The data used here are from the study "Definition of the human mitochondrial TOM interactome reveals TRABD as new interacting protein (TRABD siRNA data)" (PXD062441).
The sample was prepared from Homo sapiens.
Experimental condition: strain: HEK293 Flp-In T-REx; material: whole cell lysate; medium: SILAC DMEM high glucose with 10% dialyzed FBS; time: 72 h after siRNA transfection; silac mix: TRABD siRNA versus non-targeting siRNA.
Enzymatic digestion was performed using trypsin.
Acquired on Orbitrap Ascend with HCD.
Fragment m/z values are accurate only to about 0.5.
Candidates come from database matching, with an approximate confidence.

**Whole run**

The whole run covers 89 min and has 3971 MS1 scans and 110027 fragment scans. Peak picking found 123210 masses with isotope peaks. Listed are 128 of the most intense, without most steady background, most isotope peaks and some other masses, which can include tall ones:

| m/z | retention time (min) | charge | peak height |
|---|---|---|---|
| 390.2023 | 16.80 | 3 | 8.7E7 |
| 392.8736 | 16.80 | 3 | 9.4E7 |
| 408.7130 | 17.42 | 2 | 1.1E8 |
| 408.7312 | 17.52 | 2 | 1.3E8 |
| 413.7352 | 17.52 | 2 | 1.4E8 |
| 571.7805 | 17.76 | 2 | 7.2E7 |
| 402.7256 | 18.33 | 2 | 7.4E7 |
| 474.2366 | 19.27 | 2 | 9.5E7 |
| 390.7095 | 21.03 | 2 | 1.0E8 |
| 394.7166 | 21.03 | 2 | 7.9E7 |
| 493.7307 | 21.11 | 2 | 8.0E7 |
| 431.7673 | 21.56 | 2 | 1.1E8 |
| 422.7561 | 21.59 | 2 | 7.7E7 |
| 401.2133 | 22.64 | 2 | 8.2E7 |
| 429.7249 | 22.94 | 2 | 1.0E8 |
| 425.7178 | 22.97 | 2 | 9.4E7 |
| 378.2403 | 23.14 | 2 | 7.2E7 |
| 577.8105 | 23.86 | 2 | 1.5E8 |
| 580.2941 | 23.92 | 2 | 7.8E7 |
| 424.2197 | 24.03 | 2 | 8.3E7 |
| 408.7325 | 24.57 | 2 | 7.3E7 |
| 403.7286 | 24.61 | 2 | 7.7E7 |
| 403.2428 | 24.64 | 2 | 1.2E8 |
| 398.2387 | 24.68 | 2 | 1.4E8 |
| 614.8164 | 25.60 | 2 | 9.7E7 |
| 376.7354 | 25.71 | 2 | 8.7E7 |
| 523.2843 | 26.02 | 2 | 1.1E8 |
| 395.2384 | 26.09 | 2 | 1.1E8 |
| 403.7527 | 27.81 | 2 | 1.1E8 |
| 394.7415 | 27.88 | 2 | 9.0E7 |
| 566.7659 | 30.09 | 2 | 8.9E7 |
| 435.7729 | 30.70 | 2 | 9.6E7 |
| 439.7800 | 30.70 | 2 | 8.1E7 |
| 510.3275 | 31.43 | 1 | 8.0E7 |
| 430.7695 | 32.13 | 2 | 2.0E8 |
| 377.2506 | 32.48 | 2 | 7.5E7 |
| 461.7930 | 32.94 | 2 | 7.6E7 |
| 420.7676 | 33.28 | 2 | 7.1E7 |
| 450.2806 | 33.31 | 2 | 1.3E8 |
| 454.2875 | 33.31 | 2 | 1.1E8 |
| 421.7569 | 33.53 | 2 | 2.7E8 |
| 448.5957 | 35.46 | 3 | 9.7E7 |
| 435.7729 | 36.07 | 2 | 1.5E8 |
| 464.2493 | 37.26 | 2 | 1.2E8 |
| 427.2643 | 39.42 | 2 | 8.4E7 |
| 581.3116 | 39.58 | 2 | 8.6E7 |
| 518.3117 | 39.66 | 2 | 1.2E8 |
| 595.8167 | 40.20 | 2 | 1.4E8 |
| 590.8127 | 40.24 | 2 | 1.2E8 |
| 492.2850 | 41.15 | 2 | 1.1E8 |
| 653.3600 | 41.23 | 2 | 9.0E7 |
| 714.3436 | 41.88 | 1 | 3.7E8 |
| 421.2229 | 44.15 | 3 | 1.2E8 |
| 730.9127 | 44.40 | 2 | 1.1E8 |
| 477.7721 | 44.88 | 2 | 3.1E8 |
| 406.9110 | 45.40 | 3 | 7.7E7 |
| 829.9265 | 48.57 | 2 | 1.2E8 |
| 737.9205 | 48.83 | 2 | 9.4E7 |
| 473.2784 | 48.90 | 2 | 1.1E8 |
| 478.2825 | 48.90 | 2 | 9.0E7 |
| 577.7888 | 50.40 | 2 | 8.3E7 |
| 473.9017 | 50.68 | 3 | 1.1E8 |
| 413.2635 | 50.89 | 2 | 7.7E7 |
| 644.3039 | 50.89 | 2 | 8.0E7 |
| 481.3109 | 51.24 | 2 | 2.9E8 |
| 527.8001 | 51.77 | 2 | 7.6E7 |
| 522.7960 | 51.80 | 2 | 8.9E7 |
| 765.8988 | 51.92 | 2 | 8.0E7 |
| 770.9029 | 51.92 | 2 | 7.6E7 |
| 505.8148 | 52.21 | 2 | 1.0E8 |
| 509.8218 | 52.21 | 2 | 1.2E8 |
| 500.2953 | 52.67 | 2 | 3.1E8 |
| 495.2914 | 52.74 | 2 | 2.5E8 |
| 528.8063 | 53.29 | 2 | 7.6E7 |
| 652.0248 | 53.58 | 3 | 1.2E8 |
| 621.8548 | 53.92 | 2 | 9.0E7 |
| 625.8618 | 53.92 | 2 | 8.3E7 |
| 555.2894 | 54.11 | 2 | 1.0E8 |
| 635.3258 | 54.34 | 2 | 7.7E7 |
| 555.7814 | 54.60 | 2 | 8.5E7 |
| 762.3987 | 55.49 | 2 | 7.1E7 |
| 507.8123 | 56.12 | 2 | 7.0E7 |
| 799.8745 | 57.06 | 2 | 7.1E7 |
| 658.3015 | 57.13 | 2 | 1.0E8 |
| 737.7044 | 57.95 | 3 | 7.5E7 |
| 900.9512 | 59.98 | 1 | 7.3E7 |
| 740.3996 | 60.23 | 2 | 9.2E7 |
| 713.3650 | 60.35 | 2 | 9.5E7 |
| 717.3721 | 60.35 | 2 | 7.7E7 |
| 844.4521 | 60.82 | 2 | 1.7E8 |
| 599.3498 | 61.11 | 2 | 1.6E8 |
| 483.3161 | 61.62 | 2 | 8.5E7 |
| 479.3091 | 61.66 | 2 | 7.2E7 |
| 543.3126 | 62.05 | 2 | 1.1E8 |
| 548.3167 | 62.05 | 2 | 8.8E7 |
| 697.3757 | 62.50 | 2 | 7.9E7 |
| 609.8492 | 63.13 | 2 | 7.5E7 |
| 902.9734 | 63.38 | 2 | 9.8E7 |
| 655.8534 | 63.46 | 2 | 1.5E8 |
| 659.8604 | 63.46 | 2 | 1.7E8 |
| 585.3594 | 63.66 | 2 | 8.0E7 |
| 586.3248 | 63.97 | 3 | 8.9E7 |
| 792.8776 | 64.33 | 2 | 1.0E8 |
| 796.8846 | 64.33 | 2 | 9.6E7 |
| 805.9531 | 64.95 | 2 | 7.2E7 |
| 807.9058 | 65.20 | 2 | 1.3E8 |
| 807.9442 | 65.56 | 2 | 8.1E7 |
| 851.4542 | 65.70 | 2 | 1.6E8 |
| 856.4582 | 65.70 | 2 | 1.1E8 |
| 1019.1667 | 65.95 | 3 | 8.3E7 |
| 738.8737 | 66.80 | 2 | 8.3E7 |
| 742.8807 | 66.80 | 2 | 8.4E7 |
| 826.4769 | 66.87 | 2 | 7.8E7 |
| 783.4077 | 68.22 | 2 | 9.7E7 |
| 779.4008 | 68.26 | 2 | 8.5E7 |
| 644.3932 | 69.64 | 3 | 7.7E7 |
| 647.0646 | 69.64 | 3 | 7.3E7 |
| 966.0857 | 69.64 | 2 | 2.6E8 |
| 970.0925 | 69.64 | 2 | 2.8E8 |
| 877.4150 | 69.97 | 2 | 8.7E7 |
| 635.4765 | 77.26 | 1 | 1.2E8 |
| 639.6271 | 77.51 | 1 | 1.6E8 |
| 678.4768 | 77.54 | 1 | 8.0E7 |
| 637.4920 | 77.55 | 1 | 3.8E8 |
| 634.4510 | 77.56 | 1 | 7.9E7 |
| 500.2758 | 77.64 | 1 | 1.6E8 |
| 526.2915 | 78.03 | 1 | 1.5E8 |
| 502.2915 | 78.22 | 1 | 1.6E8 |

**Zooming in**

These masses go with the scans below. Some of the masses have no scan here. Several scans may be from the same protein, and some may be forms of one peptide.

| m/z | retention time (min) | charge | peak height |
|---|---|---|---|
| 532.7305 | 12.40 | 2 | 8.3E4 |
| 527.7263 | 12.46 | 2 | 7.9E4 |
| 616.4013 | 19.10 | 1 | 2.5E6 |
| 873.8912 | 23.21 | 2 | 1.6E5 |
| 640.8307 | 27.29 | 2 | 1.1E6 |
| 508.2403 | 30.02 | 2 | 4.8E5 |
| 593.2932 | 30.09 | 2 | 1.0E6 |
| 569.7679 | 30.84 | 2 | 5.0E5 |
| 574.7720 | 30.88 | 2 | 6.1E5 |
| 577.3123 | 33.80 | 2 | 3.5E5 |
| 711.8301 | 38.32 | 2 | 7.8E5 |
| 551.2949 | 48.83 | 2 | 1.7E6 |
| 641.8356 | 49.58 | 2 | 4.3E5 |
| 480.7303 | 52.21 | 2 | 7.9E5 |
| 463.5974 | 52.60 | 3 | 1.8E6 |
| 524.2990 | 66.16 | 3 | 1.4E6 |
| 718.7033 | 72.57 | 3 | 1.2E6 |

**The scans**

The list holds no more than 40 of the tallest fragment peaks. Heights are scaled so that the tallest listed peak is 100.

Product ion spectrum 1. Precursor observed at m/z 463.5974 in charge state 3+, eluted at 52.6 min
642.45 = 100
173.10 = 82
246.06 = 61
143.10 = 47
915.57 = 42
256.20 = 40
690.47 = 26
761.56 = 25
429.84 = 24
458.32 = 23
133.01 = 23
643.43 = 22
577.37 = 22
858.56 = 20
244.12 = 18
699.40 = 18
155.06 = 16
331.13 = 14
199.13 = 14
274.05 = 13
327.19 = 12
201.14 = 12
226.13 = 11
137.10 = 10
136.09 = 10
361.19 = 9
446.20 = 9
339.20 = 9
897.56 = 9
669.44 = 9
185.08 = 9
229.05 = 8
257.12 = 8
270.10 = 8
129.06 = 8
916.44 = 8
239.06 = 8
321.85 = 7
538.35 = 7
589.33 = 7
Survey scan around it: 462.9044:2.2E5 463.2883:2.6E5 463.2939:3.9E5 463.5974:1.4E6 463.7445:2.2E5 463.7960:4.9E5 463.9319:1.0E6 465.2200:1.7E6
Proposed peptide: SLC(+57.02)LGPALIHTAK(+8.01) [confident]
Assignments: 137.10 = y1-H2O, 155.06 = y1, 173.10 = a2, 201.14 = b2, 226.13 = y2, 327.19 = y3, 361.19 = b3, 429.84 = y8(2+), 446.20 = y4-H2O or a4, 458.32 = y9(2+), 577.37 = y5, 642.45 = y12-H2O(2+), 690.47 = y6, 699.40 = b7, 761.56 = y7, 858.56 = y8, 897.56 = y9-H2O or a9, 915.57 = y9, 916.44 = y9 iso1

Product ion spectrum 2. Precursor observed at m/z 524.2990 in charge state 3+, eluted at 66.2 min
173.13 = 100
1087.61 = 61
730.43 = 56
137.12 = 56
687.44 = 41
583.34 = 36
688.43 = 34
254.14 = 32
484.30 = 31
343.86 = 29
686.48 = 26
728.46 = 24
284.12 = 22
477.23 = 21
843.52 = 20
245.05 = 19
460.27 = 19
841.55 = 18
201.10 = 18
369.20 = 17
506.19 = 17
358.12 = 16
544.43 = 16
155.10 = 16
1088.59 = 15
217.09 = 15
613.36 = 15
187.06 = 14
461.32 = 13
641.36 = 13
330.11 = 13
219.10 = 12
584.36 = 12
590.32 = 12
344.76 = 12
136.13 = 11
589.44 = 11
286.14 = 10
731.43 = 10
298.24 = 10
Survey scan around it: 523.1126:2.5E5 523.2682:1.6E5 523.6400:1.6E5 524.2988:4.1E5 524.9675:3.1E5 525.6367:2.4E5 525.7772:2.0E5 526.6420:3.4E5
Proposed peptide: SIFK(+8.01)PFIFVDDVK(+8.01) [confident]
Assignments: 137.12 = y1-H2O, 155.10 = y1, 173.13 = a2, 201.10 = b2, 254.14 = y2, 330.11 = b3-H2O, 369.20 = y3, 484.30 = y4 or b4, 544.43 = y9(2+) or b9(2+), 583.34 = y5, 584.36 = y5 iso1, 728.46 = b6, 730.43 = y6, 731.43 = y6 iso1, 841.55 = b7, 843.52 = y7, 1087.61 = y9, 1088.59 = y9 iso1

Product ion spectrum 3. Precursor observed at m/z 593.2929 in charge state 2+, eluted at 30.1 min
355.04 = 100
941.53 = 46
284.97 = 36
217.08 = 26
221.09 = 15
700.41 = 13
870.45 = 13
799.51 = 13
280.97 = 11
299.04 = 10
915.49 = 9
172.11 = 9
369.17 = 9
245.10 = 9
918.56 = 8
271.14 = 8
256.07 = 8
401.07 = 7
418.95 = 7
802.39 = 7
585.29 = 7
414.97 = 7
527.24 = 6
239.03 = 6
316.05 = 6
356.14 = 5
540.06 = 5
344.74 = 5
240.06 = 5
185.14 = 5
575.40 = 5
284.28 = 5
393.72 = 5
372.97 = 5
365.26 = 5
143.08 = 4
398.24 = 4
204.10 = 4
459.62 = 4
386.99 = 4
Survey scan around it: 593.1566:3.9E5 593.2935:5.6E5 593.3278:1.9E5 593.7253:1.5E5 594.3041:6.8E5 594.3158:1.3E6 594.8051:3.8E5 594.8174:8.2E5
Proposed peptide: MIAAVDTDSPR(+10.01) [confident]
Assignments: 185.14 = y1, 217.08 = a2, 245.10 = b2, 316.05 = b3, 369.17 = y3 or b4-H2O, 585.29 = y5, 700.41 = y6, 799.51 = y7, 870.45 = y8, 941.53 = y9

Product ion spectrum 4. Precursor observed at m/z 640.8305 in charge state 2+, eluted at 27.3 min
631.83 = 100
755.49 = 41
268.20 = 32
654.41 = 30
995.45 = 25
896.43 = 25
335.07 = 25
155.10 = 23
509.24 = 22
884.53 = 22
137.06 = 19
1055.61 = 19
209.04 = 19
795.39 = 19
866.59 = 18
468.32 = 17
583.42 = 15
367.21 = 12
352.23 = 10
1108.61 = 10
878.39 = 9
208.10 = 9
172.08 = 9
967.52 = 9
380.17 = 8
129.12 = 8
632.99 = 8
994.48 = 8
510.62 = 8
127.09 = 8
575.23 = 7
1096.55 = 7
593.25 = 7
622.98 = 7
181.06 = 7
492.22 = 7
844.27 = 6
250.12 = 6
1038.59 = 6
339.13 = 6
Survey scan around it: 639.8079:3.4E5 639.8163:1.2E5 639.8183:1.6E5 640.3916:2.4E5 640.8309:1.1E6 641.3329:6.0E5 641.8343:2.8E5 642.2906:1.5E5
Proposed peptide: QPGNETADTVLK(+8.01) [confident]
Assignments: 137.06 = y1-H2O, 155.10 = y1, 208.10 = b2-H2O, 209.04 = b2-NH3, 250.12 = y2-H2O, 268.20 = y2, 367.21 = y3, 380.17 = b4-NH3, 468.32 = y4, 509.24 = b5-NH3, 583.42 = y5, 631.83 = parent-H2O(2+), 654.41 = y6, 755.49 = y7, 795.39 = b8-H2O, 866.59 = y8-H2O, 884.53 = y8, 896.43 = b9-H2O, 995.45 = b10-H2O, 1038.59 = y10-NH3, 1055.61 = y10, 1108.61 = b11-H2O

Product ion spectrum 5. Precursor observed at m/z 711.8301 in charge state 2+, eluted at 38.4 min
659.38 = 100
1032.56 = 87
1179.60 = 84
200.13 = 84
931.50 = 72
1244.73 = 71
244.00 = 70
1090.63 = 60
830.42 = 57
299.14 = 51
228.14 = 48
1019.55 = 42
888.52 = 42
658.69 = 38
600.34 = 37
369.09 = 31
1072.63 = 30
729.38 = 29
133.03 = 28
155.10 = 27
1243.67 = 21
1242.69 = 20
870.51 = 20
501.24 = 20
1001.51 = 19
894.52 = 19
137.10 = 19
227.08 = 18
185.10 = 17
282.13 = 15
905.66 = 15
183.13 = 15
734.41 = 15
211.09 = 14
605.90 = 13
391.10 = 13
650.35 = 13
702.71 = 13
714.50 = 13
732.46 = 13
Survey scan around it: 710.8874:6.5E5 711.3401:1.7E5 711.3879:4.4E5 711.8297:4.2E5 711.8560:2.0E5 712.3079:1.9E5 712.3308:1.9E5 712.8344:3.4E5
Proposed peptide: DQFTTTEVNMAR(+10.01) [confident]
Assignments: 185.10 = y1, 227.08 = b2-NH3, 244.00 = b2, 391.10 = b3, 501.24 = y4, 600.34 = y5, 702.71 = parent-H2O(2+), 729.38 = y6, 830.42 = y7, 931.50 = y8, 1032.56 = y9, 1179.60 = y10

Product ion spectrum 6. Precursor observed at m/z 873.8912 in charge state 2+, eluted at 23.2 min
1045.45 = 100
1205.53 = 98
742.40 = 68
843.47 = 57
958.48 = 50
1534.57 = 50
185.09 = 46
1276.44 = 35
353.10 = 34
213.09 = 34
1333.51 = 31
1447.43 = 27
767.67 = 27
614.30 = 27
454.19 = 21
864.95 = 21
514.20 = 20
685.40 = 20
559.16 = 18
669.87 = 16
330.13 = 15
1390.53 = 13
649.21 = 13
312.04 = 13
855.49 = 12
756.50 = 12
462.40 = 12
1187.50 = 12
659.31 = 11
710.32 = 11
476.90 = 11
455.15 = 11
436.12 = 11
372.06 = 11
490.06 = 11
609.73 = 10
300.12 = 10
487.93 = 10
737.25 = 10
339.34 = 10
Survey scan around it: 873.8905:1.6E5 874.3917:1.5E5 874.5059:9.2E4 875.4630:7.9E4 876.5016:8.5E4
Proposed peptide: LVSGGGAC(+57.02)SDTGAC(+57.02)TPAR(+10.01) [confident]
Assignments: 185.09 = y1 or a2, 213.09 = b2, 300.12 = b3, 353.10 = y3, 436.12 = y4-H2O, 454.19 = y4, 514.20 = a7 or y10-H2O(2+), 614.30 = y5, 685.40 = y6, 742.40 = y7, 767.67 = y16(2+), 843.47 = y8, 864.95 = parent-H2O(2+), 958.48 = y9, 1045.45 = y10, 1187.50 = y11-H2O, 1205.53 = y11, 1276.44 = y12, 1333.51 = y13, 1390.53 = y14, 1447.43 = y15, 1534.57 = y16

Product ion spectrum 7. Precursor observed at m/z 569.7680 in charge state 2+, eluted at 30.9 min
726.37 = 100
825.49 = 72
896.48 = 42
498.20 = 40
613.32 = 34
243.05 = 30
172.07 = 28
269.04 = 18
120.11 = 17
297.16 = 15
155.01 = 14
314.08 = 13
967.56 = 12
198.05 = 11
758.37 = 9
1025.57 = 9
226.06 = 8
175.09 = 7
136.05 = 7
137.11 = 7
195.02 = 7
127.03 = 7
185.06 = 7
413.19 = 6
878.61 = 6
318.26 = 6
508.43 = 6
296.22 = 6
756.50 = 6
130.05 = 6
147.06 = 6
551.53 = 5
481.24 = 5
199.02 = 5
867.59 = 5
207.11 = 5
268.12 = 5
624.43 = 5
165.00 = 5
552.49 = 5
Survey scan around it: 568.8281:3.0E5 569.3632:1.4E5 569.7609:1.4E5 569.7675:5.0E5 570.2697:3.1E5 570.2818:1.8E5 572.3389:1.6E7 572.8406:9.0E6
Proposed peptide: GNAAVLDYC(+57.02)R [confident]
Assignments: 136.05 = imm. Y, 155.01 = b2-NH3, 172.07 = b2, 175.09 = y1, 226.06 = b3-NH3, 243.05 = b3, 296.22 = b4-H2O, 297.16 = b4-NH3, 314.08 = b4, 318.26 = y2-NH3, 413.19 = b5, 481.24 = y3-NH3, 498.20 = y3, 508.43 = b6-H2O, 613.32 = y4, 624.43 = b7-NH3, 726.37 = y5, 825.49 = y6, 878.61 = y7-H2O, 896.48 = y7, 967.56 = y8

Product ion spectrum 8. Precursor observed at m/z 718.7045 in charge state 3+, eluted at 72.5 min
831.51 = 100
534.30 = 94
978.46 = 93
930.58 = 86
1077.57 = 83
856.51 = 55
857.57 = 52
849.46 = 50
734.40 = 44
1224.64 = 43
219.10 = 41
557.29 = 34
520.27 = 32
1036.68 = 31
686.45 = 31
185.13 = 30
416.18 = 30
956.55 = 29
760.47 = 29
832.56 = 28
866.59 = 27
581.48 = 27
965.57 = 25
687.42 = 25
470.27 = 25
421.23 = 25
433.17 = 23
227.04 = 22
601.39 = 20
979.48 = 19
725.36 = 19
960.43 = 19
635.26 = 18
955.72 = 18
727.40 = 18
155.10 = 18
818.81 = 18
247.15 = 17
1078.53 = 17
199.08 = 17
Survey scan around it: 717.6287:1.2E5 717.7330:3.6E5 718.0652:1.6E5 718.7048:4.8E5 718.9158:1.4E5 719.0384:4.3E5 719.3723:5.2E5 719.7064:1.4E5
Proposed peptide: LHLGIPEAVFVEDVDSFMK(+8.01) [confident]
Assignments: 155.10 = y1, 421.23 = b4, 433.17 = y3, 520.27 = y4, 534.30 = b5, 635.26 = y5, 734.40 = y6, 760.47 = b7 or b14(2+), 831.51 = b8, 832.56 = b8 iso1, 849.46 = y7, 930.58 = b9, 960.43 = y8-H2O, 978.46 = y8, 979.48 = y8 iso1, 1077.57 = y9, 1078.53 = y9 iso1, 1224.64 = y10

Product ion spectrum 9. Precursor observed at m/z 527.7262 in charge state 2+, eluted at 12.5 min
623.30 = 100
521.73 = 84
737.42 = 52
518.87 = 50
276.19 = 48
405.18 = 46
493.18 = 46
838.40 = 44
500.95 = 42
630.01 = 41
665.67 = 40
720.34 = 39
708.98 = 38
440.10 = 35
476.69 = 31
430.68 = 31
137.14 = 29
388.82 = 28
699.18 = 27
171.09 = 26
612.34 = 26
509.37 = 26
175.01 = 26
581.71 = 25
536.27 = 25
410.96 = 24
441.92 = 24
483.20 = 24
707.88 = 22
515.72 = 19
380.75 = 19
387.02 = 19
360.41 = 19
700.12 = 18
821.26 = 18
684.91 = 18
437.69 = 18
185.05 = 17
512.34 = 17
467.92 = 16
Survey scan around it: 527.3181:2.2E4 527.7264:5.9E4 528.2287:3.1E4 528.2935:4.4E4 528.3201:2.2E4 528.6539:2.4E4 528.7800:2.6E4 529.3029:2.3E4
Proposed peptide: ESTNSMETR [confident]
Assignments: 175.01 = y1, 276.19 = y2, 405.18 = y3, 518.87 = parent-H2O(2+), 536.27 = y4, 623.30 = y5, 737.42 = y6, 838.40 = y7

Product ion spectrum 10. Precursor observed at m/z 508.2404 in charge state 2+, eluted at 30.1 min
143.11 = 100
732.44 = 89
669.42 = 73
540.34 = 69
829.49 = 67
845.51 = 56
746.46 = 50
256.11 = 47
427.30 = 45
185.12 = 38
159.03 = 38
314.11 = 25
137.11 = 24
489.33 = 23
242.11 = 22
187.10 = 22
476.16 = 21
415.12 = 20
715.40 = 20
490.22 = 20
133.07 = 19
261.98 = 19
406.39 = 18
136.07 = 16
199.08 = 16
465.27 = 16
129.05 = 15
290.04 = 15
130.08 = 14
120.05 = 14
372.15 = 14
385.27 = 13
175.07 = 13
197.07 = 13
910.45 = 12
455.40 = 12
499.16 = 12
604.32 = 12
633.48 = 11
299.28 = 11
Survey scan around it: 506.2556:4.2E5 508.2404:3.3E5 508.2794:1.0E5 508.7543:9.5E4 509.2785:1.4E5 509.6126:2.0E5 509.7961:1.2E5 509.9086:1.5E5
Proposed peptide: DAC(+57.02)ELIER(+10.01) [confident]
Assignments: 159.03 = a2, 185.12 = y1, 187.10 = b2, 314.11 = y2, 406.39 = y6-H2O(2+), 427.30 = y3, 476.16 = b4, 499.16 = parent-H2O(2+), 540.34 = y4, 669.42 = y5, 829.49 = y6

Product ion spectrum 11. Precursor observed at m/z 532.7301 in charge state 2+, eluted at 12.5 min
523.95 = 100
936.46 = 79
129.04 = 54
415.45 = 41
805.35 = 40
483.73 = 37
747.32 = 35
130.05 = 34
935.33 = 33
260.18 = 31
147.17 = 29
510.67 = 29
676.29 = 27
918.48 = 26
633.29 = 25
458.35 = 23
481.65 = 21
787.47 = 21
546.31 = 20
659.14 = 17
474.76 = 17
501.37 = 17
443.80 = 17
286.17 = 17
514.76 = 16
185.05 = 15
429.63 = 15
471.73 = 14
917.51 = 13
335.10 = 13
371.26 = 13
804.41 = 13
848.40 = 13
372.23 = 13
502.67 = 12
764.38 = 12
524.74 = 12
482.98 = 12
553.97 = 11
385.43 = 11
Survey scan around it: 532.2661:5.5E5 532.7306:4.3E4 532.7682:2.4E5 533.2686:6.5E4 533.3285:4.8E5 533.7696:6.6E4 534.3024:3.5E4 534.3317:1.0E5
Relative to scan 9, the neutral mass is about 10.01 Da heavier. Shifted by that mass: that scan's y1 to 185.05, y2 to 286.17, y4 to 546.31, y5 to 633.29, y6 to 747.32.
Proposed peptide: ESTNSMETR(+10.01) [confident]
Assignments: 185.05 = y1, 286.17 = y2, 523.95 = parent-H2O(2+), 546.31 = y4, 633.29 = y5, 747.32 = y6, 848.40 = y7, 935.33 = y8

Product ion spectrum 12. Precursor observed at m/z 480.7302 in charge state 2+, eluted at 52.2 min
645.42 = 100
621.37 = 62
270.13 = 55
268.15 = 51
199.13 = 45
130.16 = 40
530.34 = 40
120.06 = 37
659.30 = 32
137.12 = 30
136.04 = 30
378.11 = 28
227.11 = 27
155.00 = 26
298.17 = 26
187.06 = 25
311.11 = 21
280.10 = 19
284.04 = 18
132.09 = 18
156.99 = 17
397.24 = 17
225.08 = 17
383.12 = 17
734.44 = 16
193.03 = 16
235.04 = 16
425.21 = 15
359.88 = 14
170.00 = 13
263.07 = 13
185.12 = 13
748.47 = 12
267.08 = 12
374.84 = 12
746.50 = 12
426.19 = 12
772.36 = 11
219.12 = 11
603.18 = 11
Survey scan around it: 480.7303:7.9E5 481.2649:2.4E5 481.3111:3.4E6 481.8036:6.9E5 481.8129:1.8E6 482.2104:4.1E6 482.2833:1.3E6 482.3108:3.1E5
Proposed peptide: EWDFDLK(+8.01) [confident]
Assignments: 120.06 = imm. F, 137.12 = y1-H2O, 155.00 = y1, 268.15 = y2, 298.17 = b2-H2O, 383.12 = y3, 530.34 = y4, 645.42 = y5

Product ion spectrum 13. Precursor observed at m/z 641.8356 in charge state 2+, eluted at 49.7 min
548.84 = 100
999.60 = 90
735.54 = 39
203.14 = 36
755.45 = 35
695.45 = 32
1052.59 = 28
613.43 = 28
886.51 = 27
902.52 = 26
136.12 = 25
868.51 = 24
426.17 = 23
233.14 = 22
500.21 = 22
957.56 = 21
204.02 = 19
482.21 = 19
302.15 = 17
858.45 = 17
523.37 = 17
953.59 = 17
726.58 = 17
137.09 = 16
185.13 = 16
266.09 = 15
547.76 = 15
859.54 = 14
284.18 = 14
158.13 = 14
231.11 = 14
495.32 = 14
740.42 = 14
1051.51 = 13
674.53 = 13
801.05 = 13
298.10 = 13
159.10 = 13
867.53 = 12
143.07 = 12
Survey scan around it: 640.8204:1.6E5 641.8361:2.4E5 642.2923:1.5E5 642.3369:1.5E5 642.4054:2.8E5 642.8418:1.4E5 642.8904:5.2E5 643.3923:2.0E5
Proposed peptide: EGPPFISEAAVR(+10.01) [confident]
Assignments: 185.13 = y1, 266.09 = b3-H2O, 284.18 = b3 or y2, 426.17 = y4, 500.21 = a5 or y9(2+), 548.84 = y10(2+), 755.45 = y7, 902.52 = y8, 999.60 = y9

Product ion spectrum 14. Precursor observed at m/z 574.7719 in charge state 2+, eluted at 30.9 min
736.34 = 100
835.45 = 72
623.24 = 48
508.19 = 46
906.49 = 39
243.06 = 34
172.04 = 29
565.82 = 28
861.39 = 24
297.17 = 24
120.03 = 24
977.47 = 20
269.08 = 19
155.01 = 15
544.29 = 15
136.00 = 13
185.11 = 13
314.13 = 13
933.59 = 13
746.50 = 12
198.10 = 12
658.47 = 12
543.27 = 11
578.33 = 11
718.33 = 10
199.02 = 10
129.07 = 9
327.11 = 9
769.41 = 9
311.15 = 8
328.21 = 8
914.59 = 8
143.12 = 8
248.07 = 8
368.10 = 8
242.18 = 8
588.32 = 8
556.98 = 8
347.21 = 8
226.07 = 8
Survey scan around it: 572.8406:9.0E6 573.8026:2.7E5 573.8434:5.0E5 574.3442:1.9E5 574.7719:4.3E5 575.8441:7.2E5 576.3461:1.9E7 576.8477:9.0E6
Relative to scan 7, this peptide measures about 10.01 Da heavier. Shared peaks include scan 7's b2, b3 and b4. Moved by the same mass: scan 7's y1 to 185.11, y3 to 508.19, y4 to 623.24, y5 to 736.34, y6 to 835.45.
Proposed peptide: GNAAVLDYC(+57.02)R(+10.01) [confident]
Assignments: 136.00 = imm. Y, 155.01 = b2-NH3, 172.04 = b2, 185.11 = y1, 226.07 = b3-NH3, 243.06 = b3, 297.17 = b4-NH3, 314.13 = b4, 327.11 = y2-H2O, 508.19 = y3, 565.82 = parent-H2O(2+), 623.24 = y4, 718.33 = y5-H2O, 736.34 = y5, 835.45 = y6, 906.49 = y7, 977.47 = y8

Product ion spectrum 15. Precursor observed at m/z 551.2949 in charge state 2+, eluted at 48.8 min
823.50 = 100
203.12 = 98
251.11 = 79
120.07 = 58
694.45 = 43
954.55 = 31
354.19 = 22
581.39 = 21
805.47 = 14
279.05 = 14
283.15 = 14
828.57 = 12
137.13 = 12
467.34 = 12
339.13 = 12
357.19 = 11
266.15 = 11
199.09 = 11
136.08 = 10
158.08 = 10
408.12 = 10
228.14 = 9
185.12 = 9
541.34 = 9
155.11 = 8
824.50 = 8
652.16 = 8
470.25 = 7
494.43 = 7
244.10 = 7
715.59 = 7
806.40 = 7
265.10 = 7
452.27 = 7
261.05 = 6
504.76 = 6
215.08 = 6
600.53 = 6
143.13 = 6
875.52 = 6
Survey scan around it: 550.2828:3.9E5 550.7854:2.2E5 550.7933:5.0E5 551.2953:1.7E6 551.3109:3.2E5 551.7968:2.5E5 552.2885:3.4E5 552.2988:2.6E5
Proposed peptide: FMELNLAQK(+8.01) [confident]
Assignments: 137.13 = y1-H2O, 155.11 = y1, 251.11 = a2, 261.05 = b2-H2O, 265.10 = y2-H2O, 266.15 = y2-NH3, 279.05 = b2, 283.15 = y2, 354.19 = y3, 408.12 = b3, 467.34 = y4, 581.39 = y5, 694.45 = y6, 805.47 = y7-H2O, 823.50 = y7, 824.50 = y7 iso1, 954.55 = y8

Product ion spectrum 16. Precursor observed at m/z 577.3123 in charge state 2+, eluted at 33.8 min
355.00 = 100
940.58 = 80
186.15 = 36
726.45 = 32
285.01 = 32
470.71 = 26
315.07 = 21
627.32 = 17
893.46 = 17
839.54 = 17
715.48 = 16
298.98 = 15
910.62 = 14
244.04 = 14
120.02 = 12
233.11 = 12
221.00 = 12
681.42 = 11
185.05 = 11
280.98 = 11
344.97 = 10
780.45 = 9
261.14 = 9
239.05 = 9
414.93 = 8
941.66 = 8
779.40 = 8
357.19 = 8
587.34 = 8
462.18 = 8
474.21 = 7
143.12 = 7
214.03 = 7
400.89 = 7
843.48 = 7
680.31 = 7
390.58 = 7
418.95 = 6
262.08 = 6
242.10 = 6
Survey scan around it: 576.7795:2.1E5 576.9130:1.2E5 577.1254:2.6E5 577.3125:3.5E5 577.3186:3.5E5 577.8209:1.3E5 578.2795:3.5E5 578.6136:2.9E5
Proposed peptide: DQAIVSAVANR(+10.01) [confident]
Assignments: 185.05 = y1, 244.04 = b2, 280.98 = y2-H2O, 298.98 = y2, 315.07 = b3, 627.32 = y6, 726.45 = y7, 839.54 = y8, 893.46 = y9-NH3, 910.62 = y9

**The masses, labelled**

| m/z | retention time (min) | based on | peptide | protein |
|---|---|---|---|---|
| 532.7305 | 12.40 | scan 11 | ESTNSMETR(+10.01) | VBP1 |
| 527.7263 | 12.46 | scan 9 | ESTNSMETR | VBP1 |
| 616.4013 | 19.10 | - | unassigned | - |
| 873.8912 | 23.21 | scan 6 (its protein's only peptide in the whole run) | LVSGGGAC(+57.02)SDTGAC(+57.02)TPAR(+10.01) | HOOK1 (rests on one peptide) |
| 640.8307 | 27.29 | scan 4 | QPGNETADTVLK(+8.01) | VBP1 |
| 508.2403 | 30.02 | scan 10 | DAC(+57.02)ELIER(+10.01) | TMA16 |
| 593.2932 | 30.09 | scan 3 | MIAAVDTDSPR(+10.01) | BAX |
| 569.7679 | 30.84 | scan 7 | GNAAVLDYC(+57.02)R | EMC6 |
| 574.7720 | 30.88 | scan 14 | GNAAVLDYC(+57.02)R(+10.01) | EMC6 |
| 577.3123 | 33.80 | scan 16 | DQAIVSAVANR(+10.01) | POLR3C |
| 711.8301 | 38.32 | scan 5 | DQFTTTEVNMAR(+10.01) | VBP1 |
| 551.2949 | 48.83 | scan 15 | FMELNLAQK(+8.01) | VBP1 |
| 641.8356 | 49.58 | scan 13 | EGPPFISEAAVR(+10.01) | EMC6 |
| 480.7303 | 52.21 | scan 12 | EWDFDLK(+8.01) | TMA16 |
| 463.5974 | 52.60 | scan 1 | SLC(+57.02)LGPALIHTAK(+8.01) | SDHC |
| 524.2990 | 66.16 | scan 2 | SIFK(+8.01)PFIFVDDVK(+8.01) | SCRN1 |
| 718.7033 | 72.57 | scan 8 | LHLGIPEAVFVEDVDSFMK(+8.01) | VBP1 |

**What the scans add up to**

- Scans 4, 5, 8, 9, 11 and 15: 5 peptides of Prefoldin subunit 3 (VBP1, P61758). These scans cover residues 21-51, 62-70, 96-104 and 167-178 of its 197 residues.
- Scans 7, 13 and 14: 2 peptides of ER membrane protein complex subunit 6 (EMC6, Q9BV81). These scans cover residues 9-30 of its 110 residues.
- Scans 10 and 12: 2 peptides of Translation machinery-associated protein 16 (TMA16, Q96EY4). These scans cover residues 73-80 and 145-151 of its 203 residues.